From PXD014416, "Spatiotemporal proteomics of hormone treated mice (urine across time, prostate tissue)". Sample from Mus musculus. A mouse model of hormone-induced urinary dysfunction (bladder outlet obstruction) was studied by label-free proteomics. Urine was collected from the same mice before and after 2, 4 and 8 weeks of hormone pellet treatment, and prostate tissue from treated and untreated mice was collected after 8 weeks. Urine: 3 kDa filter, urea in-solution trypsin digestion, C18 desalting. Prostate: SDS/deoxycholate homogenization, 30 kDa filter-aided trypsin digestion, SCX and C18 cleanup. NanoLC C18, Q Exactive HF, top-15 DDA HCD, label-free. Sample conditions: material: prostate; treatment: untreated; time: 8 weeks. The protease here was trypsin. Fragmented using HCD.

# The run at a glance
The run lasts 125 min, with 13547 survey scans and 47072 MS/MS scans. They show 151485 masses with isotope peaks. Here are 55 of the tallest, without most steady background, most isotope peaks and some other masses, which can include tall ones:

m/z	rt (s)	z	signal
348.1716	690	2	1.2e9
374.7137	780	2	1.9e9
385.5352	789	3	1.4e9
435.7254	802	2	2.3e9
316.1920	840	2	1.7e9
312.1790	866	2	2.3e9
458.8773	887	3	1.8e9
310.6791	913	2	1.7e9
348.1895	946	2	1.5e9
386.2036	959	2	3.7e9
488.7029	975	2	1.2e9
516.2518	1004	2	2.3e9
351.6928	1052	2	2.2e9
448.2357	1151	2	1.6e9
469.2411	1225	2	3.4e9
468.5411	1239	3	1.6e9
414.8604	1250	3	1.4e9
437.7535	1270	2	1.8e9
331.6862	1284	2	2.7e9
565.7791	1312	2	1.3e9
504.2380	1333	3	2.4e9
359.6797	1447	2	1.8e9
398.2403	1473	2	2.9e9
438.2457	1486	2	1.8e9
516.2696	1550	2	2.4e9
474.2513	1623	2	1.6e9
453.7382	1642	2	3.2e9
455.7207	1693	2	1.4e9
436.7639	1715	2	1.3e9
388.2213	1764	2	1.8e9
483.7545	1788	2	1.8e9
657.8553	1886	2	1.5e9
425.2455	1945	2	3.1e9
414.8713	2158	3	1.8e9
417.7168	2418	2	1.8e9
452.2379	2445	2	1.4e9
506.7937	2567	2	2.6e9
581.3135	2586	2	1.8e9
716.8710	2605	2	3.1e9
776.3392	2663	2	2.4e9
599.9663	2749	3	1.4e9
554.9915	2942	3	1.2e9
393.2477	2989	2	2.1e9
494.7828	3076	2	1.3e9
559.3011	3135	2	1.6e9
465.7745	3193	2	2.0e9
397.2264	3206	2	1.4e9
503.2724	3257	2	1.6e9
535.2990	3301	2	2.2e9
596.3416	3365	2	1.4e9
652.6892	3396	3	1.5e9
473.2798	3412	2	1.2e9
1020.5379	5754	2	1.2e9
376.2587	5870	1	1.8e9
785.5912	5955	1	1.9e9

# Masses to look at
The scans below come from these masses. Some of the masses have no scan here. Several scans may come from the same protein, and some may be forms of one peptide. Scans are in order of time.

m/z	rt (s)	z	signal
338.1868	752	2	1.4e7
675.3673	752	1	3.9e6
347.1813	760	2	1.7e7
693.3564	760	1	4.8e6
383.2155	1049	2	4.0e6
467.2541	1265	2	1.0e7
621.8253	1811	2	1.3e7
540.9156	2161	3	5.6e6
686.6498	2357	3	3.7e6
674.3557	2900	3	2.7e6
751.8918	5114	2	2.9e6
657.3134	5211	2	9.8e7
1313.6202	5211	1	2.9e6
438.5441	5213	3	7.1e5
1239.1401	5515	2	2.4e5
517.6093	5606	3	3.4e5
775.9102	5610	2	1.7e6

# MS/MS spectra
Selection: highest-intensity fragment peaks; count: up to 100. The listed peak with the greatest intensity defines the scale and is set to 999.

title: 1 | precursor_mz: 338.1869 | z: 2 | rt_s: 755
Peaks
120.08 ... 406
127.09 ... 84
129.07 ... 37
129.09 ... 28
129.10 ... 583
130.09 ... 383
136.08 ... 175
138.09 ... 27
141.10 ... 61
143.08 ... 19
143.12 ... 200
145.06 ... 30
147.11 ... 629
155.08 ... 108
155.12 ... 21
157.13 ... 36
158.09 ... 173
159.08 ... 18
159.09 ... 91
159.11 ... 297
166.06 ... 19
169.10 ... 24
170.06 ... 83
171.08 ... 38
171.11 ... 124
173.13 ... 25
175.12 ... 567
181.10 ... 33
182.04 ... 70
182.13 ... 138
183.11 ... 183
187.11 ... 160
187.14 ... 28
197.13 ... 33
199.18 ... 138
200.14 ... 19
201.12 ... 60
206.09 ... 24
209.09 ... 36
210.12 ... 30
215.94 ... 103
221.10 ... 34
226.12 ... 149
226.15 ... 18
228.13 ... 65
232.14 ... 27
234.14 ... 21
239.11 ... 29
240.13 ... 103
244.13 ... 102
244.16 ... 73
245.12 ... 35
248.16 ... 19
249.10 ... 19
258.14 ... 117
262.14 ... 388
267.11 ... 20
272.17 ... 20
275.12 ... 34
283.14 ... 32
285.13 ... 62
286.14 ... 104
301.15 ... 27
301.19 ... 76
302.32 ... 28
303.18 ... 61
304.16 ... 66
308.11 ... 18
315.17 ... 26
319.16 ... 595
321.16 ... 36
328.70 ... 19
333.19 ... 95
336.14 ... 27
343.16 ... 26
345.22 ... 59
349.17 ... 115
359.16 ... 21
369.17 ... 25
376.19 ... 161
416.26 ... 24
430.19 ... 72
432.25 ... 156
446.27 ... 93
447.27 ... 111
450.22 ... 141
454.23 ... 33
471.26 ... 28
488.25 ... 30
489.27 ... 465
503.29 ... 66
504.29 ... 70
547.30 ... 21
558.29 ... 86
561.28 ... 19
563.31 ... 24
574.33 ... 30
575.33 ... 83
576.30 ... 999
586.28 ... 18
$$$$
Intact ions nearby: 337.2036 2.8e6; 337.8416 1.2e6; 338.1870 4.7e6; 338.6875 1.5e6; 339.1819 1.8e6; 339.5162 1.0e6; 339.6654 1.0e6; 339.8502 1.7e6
Candidate: VSGLGDK [99%]
What each peak is:
* 147.11 = y1
* 262.14 = y2
* 319.16 = y3
* 489.27 = y5
* 576.30 = y6
* 187.11 = b2
* 244.13 = b3
* 129.10 = y1-18
* 130.09 = y1-17
* 301.15 = y3-18
* 471.26 = y5-18
* 558.29 = y6-18
* 169.10 = b2-18
* 226.12 = b3-18
* 159.11 = a2
* 143.12 = int GL-28
* 145.06 = int SG
* 171.11 = int GL
* 228.13 = int GLG
* 240.13 = int SGL-18
* 258.14 = int SGL
* 286.14 = int LGD
* 315.17 = int SGLG
* 343.16 = int GLGD

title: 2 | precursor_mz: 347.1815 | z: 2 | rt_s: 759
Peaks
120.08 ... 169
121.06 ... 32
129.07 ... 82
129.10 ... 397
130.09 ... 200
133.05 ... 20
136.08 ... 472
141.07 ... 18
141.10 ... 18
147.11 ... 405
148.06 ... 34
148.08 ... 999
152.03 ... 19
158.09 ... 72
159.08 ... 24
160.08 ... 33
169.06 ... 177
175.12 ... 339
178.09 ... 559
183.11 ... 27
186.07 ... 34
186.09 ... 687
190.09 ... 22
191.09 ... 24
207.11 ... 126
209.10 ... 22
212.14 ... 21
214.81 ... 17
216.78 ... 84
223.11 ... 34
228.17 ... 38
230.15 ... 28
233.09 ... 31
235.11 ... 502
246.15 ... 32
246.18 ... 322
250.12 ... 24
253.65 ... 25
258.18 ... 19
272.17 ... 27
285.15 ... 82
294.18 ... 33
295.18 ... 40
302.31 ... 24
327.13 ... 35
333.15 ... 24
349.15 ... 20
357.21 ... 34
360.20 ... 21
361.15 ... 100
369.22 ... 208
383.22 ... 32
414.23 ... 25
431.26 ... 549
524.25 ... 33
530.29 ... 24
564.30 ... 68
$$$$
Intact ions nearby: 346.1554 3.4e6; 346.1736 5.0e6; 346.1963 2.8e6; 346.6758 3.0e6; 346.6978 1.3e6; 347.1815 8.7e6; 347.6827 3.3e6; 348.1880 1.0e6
Candidate: GAGFDVK [90%]
What each peak is:
* 147.11 = y1
* 246.18 = y2
* 129.07 = b2
* 186.09 = b3
* 333.15 = b4
* 129.10 = y1-18
* 130.09 = y1-17
* 228.17 = y2-18
* 158.09 = a3
* 120.08 = immonium F

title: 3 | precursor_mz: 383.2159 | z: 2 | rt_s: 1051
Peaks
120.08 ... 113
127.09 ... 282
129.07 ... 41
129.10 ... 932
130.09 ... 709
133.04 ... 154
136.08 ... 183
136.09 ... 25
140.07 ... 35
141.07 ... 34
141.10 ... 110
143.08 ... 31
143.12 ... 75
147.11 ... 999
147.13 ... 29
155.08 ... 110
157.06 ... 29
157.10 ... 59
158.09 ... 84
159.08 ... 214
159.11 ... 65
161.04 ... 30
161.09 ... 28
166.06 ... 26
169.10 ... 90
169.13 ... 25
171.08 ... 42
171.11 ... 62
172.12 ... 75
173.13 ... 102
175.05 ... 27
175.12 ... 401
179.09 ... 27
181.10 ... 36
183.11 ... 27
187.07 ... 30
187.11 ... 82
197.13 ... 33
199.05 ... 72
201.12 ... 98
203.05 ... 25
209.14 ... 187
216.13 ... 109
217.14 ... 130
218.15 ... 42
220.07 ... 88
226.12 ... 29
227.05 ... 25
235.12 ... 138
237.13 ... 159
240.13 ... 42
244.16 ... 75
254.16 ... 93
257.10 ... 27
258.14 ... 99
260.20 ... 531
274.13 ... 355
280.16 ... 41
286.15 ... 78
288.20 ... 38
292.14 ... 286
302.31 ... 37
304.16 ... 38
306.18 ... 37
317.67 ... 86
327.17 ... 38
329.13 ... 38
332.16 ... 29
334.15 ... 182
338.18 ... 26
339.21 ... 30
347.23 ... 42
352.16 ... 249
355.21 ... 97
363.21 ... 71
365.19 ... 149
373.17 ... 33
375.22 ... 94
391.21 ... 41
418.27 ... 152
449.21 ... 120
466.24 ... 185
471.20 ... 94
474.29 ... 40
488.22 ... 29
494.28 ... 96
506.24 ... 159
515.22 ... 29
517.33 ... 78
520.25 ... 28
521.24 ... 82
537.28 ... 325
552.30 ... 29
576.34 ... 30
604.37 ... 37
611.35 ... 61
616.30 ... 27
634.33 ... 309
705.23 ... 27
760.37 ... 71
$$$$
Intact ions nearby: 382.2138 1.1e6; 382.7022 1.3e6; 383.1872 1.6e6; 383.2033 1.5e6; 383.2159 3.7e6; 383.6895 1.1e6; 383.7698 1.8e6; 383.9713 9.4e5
Candidate: GPHVDLK [98%]
What each peak is:
* 147.11 = y1
* 260.20 = y2
* 375.22 = y3
* 474.29 = y4
* 611.35 = y5
* 306.18 = y5^2+
* 155.08 = b2
* 292.14 = b3
* 391.21 = b4
* 506.24 = b5
* 129.10 = y1-18
* 130.09 = y1-17
* 274.13 = b3-18
* 488.22 = b5-18
* 127.09 = a2
* 363.21 = a4
* 352.16 = int HVD
* 449.21 = int PHVD

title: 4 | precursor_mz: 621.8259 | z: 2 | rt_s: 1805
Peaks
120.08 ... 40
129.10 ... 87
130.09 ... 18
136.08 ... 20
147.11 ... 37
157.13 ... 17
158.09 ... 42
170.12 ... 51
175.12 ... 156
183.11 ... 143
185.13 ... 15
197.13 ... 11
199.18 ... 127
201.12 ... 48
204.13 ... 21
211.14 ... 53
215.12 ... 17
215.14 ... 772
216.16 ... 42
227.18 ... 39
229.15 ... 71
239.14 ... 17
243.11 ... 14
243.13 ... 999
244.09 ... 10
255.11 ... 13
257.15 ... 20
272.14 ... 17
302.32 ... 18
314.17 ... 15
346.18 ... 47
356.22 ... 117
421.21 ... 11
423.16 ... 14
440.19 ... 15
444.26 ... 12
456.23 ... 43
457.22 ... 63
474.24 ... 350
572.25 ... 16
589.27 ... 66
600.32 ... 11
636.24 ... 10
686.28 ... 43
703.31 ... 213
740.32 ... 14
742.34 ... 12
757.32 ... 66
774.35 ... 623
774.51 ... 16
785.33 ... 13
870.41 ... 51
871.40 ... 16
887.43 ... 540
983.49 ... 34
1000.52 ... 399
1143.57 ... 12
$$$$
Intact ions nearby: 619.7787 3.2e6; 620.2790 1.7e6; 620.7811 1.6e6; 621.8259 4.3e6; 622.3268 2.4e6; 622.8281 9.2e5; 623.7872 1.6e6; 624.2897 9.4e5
Candidate: VE[Methyl]IIANDQGNR [90%]
What each peak is:
* 175.12 = y1
* 346.18 = y3
* 474.24 = y4
* 589.27 = y5
* 703.31 = y6
* 774.35 = y7
* 887.43 = y8
* 1000.52 = y9
* 1143.57 = y10
* 243.13 = b2
* 356.22 = b3
* 158.09 = y1-17
* 272.14 = y2-17
* 456.23 = y4-18
* 457.22 = y4-17
* 572.25 = y5-17
* 686.28 = y6-17
* 757.32 = y7-17
* 870.41 = y8-17
* 983.49 = y9-17
* 215.14 = a2
* 157.13 = int IA-28
* 185.13 = int IA
* 199.18 = int II-28
* 227.18 = int II
* 229.15 = int E[Methyl]I-28
* 239.14 = int E[Methyl]I-18
* 244.09 = int DQ
* 257.15 = int E[Methyl]I

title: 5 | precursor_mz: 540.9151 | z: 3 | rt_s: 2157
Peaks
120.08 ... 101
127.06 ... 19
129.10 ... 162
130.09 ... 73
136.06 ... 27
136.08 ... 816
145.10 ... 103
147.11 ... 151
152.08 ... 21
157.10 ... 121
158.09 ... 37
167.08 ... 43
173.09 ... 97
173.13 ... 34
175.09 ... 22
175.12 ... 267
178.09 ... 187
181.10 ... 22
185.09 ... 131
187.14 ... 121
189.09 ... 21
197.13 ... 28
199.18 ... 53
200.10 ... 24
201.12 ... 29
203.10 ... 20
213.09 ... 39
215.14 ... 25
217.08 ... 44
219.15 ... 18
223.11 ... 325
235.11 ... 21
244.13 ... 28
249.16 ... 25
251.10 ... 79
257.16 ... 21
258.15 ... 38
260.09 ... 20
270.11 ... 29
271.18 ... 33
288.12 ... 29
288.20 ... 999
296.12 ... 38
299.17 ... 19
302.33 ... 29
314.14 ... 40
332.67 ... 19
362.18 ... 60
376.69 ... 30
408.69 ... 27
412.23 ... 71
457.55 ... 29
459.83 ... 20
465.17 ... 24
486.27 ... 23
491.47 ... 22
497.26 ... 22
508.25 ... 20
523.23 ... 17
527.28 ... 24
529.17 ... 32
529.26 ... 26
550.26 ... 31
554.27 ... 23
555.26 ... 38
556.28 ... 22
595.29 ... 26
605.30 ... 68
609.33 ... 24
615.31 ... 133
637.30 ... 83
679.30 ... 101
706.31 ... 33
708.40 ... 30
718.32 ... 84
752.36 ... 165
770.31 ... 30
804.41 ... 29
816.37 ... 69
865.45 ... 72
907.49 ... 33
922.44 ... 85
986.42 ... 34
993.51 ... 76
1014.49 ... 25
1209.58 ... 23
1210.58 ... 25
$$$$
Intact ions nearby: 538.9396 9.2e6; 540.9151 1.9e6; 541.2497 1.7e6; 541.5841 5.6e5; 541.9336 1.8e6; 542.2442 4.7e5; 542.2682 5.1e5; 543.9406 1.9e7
Candidate: YSPSEAGLHEM[Oxidation]DIR [99%]
What each peak is:
* 175.12 = y1
* 288.20 = y2
* 550.26 = y4
* 816.37 = y6
* 408.69 = y6^2+
* 529.26 = y9^2+
* 637.30 = y11^2+
* 457.55 = y12^3+
* 251.10 = b2
* 158.09 = y1-17
* 271.18 = y2-17
* 486.27 = y4-64
* 615.31 = y5-64
* 752.36 = y6-64
* 376.69 = y6-64^2+
* 865.45 = y7-64
* 993.51 = y9-64
* 497.26 = y9-64^2+
* 1209.58 = y11-64
* 605.30 = y11-64^2+
* 223.11 = a2
* 157.10 = int SP-28
* 167.08 = int SP-18
* 185.09 = int SP
* 189.09 = int SE-28
* 217.08 = int SE
* 270.11 = int SEA-18
* 288.12 = int SEA
* 296.12 = int PSE-18
* 314.14 = int PSE
* 529.17 = int HEM[Oxidation]D
* 136.08 = immonium Y
* 1210.58 = y11-64 isotope

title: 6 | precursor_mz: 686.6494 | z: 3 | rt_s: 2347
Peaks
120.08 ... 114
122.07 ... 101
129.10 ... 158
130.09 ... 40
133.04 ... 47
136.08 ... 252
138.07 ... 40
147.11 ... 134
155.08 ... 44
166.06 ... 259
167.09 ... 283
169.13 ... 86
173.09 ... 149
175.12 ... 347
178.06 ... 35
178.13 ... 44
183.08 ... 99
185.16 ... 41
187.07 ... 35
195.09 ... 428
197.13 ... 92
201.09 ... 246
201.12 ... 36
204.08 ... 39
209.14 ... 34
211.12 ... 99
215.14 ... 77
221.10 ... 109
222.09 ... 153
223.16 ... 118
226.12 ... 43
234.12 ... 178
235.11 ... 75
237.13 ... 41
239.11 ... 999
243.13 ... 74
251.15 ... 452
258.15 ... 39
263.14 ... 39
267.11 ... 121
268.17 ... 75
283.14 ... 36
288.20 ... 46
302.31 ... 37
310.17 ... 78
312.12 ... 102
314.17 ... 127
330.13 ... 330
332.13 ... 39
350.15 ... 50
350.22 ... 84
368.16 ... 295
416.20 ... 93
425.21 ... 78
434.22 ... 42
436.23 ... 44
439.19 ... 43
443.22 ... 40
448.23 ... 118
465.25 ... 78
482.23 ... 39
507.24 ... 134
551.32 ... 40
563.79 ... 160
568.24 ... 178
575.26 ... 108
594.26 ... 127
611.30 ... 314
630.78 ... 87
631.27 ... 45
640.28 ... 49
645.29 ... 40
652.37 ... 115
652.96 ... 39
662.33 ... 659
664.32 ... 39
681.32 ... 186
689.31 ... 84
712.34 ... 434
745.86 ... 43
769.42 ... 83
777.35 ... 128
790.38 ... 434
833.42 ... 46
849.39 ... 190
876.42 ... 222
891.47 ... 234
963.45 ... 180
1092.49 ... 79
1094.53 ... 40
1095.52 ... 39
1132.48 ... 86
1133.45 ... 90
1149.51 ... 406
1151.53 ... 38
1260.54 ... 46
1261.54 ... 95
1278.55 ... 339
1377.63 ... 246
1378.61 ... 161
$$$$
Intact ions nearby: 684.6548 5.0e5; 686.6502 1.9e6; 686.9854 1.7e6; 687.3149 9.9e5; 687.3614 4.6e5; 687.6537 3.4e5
Candidate: THEAEIVEGENHTYC[Carbamidomethyl]IR [99%]
What each peak is:
* 175.12 = y1
* 288.20 = y2
* 448.23 = y3
* 611.30 = y4
* 712.34 = y5
* 849.39 = y6
* 425.21 = y6^2+
* 963.45 = y7
* 482.23 = y7^2+
* 1092.49 = y8
* 1149.51 = y9
* 575.26 = y9^2+
* 1278.55 = y10
* 1377.63 = y11
* 689.31 = y11^2+
* 745.86 = y12^2+
* 652.96 = y16^3+
* 239.11 = b2
* 368.16 = b3
* 439.19 = b4
* 568.24 = b5
* 681.32 = b6
* 416.20 = y6-18^2+
* 1132.48 = y9-17
* 1260.54 = y10-18
* 1261.54 = y10-17
* 630.78 = y10-18^2+
* 631.27 = y10-17^2+
* 221.10 = b2-18
* 350.15 = b3-18
* 211.12 = a2
* 173.09 = int EA-28
* 183.08 = int EA-18
* 187.07 = int EG
* 201.09 = int EA
* 215.14 = int EI-28
* 243.13 = int EI
* 267.11 = int HE
* 312.12 = int EAE-18
* 314.17 = int AEI
* 330.13 = int EAE
* 133.04 = immonium C(cam)
* 136.08 = immonium Y

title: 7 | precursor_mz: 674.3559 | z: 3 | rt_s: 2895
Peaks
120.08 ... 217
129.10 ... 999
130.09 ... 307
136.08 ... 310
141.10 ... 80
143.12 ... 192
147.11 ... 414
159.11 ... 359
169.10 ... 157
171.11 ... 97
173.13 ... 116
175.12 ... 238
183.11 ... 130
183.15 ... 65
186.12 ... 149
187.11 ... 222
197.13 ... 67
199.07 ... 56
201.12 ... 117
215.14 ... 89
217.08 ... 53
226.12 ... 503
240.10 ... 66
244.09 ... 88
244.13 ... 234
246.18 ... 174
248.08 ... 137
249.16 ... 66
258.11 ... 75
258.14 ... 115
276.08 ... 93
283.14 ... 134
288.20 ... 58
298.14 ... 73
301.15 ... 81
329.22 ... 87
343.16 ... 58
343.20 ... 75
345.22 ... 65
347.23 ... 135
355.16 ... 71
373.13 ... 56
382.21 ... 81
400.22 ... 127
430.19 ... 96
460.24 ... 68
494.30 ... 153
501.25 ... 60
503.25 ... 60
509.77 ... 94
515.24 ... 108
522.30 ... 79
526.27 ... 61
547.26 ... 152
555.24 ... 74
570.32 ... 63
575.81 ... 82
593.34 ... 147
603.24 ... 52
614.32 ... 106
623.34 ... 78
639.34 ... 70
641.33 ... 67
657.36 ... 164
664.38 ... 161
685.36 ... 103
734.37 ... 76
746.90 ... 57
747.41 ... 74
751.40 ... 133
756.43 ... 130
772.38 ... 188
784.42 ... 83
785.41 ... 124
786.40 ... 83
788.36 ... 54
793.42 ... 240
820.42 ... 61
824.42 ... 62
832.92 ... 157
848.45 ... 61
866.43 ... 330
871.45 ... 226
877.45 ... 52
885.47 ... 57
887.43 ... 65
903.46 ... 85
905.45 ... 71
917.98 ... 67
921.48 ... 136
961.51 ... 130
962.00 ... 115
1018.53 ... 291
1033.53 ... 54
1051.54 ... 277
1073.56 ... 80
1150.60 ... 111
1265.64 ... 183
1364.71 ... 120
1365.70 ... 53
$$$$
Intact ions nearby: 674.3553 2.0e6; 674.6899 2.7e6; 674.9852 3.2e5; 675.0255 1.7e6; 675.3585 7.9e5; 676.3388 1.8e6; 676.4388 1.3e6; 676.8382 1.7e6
Against scan 1, the neutral mass is about 1345.69 Da heavier. Recurring here: scan 1's b2, b3 and y1.
Candidate: VSGLGDKVDVGKDQEFTVK [99%]
What each peak is:
* 147.11 = y1
* 246.18 = y2
* 347.23 = y3
* 494.30 = y4
* 623.34 = y5
* 751.40 = y6
* 866.43 = y7
* 1051.54 = y9
* 526.27 = y9^2+
* 1150.60 = y10
* 575.81 = y10^2+
* 1265.64 = y11
* 1364.71 = y12
* 746.90 = y13^2+
* 832.92 = y15^2+
* 917.98 = y17^2+
* 961.51 = y18^2+
* 641.33 = y18^3+
* 187.11 = b2
* 244.13 = b3
* 657.36 = b7
* 756.43 = b8
* 871.45 = b9
* 129.10 = y1-18
* 130.09 = y1-17
* 329.22 = y3-18
* 734.37 = y6-17
* 1033.53 = y9-18
* 824.42 = y15-17^2+
* 169.10 = b2-18
* 226.12 = b3-18
* 639.34 = b7-18
* 159.11 = a2
* 143.12 = int GL-28
* 171.11 = int GL
* 173.13 = int TV-28
* 183.11 = int TV-18
* 186.12 = int GK
* 201.12 = int TV
* 240.10 = int QE-18
* 244.09 = int DQ
* 258.11 = int QE
* 258.14 = int SGL
* 301.15 = int GDK
* 343.16 = int GLGD
* 343.20 = int DKV
* 373.13 = int DQE
* 400.22 = int GDKV
* 120.08 = immonium F
* 747.41 = y13^2+ isotope

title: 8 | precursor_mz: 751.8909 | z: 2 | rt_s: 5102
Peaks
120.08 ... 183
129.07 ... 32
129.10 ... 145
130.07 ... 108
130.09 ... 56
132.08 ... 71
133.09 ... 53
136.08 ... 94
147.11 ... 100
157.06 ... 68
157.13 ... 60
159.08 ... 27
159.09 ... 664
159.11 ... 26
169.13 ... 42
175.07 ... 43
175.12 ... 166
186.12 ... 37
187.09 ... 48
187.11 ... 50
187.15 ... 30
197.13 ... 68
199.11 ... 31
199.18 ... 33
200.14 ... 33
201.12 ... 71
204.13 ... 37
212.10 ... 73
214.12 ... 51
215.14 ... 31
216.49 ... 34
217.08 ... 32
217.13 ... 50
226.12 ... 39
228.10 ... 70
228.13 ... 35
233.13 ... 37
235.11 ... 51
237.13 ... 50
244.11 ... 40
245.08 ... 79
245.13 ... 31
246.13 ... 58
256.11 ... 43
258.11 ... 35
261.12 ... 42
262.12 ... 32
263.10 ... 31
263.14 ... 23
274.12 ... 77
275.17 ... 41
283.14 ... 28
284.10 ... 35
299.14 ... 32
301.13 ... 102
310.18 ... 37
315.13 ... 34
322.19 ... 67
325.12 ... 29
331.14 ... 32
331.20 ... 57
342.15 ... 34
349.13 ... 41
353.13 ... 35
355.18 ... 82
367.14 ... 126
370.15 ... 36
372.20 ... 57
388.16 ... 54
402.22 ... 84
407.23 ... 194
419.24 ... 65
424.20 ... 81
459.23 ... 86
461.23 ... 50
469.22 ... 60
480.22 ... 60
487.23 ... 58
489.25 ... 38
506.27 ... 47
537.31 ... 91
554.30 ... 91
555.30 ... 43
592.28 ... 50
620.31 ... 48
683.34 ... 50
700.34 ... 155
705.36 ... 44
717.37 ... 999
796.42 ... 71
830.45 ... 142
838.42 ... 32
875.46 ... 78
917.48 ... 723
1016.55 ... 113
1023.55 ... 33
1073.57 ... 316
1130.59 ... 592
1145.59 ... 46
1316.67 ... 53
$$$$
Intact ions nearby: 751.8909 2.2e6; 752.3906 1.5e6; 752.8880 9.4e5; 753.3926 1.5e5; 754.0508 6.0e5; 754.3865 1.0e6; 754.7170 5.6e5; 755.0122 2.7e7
Candidate: VSWGGVSIPNSPFR [99%]
What each peak is:
* 175.12 = y1
* 322.19 = y2
* 419.24 = y3
* 506.27 = y4
* 620.31 = y5
* 717.37 = y6
* 830.45 = y7
* 917.48 = y8
* 1016.55 = y9
* 1073.57 = y10
* 1130.59 = y11
* 1316.67 = y12
* 187.11 = b2
* 487.23 = b5
* 402.22 = y3-17
* 489.25 = y4-17
* 700.34 = y6-17
* 355.18 = b3-18
* 469.22 = b5-18
* 159.11 = a2
* 459.23 = a5
* 201.12 = int SI
* 212.10 = int PN
* 214.12 = int GGV
* 217.13 = int PF-28
* 244.11 = int WG
* 245.13 = int PF
* 256.11 = int SW-18
* 274.12 = int SW
* 299.14 = int PNS
* 331.14 = int SWG
* 388.16 = int SWGG
* 120.08 = immonium F
* 159.09 = immonium W

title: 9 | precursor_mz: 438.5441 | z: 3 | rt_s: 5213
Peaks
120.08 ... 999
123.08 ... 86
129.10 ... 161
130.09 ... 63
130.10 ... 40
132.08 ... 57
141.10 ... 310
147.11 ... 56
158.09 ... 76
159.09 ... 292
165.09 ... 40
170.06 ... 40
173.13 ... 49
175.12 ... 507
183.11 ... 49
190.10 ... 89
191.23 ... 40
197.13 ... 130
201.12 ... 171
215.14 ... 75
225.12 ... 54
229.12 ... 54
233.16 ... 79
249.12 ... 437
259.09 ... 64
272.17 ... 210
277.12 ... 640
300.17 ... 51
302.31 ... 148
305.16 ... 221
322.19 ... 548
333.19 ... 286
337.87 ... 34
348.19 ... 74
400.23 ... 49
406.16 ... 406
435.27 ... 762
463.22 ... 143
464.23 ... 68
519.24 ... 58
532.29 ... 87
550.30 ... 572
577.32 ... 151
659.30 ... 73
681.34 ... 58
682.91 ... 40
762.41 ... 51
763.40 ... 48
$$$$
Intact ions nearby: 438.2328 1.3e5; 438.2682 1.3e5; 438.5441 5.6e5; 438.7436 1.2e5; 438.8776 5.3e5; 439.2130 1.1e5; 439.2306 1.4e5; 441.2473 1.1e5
Candidate: FEELNMDLFR [99%]
What each peak is:
* 175.12 = y1
* 322.19 = y2
* 435.27 = y3
* 550.30 = y4
* 681.34 = y5
* 277.12 = b2
* 406.16 = b3
* 519.24 = b4
* 158.09 = y1-17
* 305.16 = y2-17
* 532.29 = y4-18
* 249.12 = a2
* 201.12 = int DL-28
* 229.12 = int DL
* 259.09 = int EE
* 120.08 = immonium F

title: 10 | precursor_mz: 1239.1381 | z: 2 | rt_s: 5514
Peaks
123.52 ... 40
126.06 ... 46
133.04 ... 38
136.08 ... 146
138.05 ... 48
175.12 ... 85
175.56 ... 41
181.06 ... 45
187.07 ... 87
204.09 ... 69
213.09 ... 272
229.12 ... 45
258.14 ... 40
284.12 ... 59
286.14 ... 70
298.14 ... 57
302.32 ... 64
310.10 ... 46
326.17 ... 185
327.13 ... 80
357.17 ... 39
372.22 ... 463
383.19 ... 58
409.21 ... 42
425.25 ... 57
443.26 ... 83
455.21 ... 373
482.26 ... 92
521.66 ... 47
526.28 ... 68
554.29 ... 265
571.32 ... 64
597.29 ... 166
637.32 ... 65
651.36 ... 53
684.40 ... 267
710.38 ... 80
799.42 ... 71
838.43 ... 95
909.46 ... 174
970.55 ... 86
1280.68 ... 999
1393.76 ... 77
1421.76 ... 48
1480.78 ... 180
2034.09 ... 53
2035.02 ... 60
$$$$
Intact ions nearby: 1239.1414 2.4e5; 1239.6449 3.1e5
Candidate: GEVSAPDLEVSLPGVEVDIQAPGAK [90%]
What each peak is:
* 372.22 = y4
* 443.26 = y5
* 571.32 = y6
* 684.40 = y7
* 799.42 = y8
* 1280.68 = y13
* 1393.76 = y14
* 187.07 = b2
* 286.14 = b3
* 2035.02 = b20
* 554.29 = y6-17
* 258.14 = a3
* 213.09 = int PD
* 229.12 = int EV
* 284.12 = int APD
* 326.17 = int PDL
* 383.19 = int PGVE
* 455.21 = int PDLE
* 482.26 = int PGVEV
* 597.29 = int PGVEVD

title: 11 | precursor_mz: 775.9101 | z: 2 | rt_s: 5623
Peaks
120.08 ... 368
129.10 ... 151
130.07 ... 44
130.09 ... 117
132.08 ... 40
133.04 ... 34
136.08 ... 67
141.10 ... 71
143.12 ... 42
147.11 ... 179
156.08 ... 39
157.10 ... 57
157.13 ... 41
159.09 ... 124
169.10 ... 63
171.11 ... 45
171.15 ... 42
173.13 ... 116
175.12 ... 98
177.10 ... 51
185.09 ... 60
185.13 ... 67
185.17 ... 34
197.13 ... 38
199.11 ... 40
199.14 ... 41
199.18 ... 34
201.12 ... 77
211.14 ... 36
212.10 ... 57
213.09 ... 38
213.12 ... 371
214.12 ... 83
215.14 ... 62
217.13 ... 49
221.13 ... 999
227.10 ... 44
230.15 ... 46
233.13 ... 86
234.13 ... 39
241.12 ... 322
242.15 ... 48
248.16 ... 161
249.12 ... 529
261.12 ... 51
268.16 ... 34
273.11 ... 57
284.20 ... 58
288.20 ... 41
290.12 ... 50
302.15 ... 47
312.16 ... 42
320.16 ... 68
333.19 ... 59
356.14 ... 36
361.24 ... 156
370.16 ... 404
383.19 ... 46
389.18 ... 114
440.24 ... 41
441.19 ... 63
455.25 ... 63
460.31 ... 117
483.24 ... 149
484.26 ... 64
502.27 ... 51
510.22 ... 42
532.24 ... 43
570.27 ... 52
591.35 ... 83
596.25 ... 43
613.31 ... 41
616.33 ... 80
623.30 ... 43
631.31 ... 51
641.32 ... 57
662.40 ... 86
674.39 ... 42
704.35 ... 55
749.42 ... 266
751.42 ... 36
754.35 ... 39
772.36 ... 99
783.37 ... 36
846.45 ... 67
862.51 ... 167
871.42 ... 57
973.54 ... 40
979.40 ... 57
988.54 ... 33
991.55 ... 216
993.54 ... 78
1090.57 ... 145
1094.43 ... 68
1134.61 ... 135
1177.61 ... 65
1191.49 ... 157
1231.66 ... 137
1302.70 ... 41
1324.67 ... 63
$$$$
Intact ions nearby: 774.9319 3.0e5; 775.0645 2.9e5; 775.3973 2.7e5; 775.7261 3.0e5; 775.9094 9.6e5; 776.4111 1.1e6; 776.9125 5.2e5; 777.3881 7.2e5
Candidate: TFAPE[Methyl]EISAMVLTK [90%]
What each peak is:
* 147.11 = y1
* 248.16 = y2
* 361.24 = y3
* 460.31 = y4
* 591.35 = y5
* 662.40 = y6
* 749.42 = y7
* 862.51 = y8
* 991.55 = y9
* 1134.61 = y10
* 1231.66 = y11
* 616.33 = y11^2+
* 1302.70 = y12
* 249.12 = b2
* 320.16 = b3
* 129.10 = y1-18
* 130.09 = y1-17
* 230.15 = y2-18
* 973.54 = y9-18
* 302.15 = b3-18
* 871.42 = b8-18
* 221.13 = a2
* 141.10 = int AP-28
* 169.10 = int AP
* 173.13 = int IS-28
* 197.13 = int LT-18
* 201.12 = int IS
* 213.12 = int PE[Methyl]-28
* 215.14 = int LT
* 241.12 = int PE[Methyl]
* 273.11 = int E[Methyl]E
* 290.12 = int SAM
* 312.16 = int APE[Methyl]
* 370.16 = int PE[Methyl]E
* 389.18 = int SAMV
* 483.24 = int PE[Methyl]EI
* 120.08 = immonium F

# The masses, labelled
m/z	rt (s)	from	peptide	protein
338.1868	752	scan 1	VSGLGDK	Flna
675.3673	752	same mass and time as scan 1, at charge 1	VSGLGDK	Flna
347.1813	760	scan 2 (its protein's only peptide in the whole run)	GAGFDVK	Cacna1c (rests on one peptide)
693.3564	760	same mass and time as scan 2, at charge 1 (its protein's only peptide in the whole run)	GAGFDVK	Cacna1c (rests on one peptide)
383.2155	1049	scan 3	GPHVDLK	Ahnak2
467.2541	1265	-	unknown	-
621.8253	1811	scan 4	VE[Methyl]IIANDQGNR	Hspa5 (or a close relative)
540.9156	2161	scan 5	YSPSEAGLHEM[Oxidation]DIR	Flna
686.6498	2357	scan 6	THEAEIVEGENHTYC[Carbamidomethyl]IR	Flna
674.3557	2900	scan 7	VSGLGDKVDVGKDQEFTVK	Flna
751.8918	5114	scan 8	VSWGGVSIPNSPFR	Flna
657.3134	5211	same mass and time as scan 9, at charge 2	FEELNMDLFR	Hspa5
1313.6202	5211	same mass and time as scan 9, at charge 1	FEELNMDLFR	Hspa5
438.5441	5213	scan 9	FEELNMDLFR	Hspa5
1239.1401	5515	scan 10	GEVSAPDLEVSLPGVEVDIQAPGAK	Ahnak2
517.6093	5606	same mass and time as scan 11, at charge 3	TFAPE[Methyl]EISAMVLTK	Hspa5
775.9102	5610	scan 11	TFAPE[Methyl]EISAMVLTK	Hspa5

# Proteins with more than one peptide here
- Scans 1, 5, 6, 7 and 8: 5 peptides of Filamin-A (Flna, Q8BTM8). These scans cover residues 747-760, 976-994, 1832-1845 and 2185-2201 of its 2647 residues.
- Scans 3 and 10: 2 peptides of AHNAK nucleoprotein 2 (Ahnak2, A0A7N9VR94). These scans cover residues 607-613 and 624-648 of its 3501 residues.
- Scans 4, 9 and 11: 3 peptides of Endoplasmic reticulum chaperone BiP (Hspa5, P20029). These scans cover residues 51-61, 140-153 and 328-337 of its 655 residues. 1 of the peptides could also come from a close relative.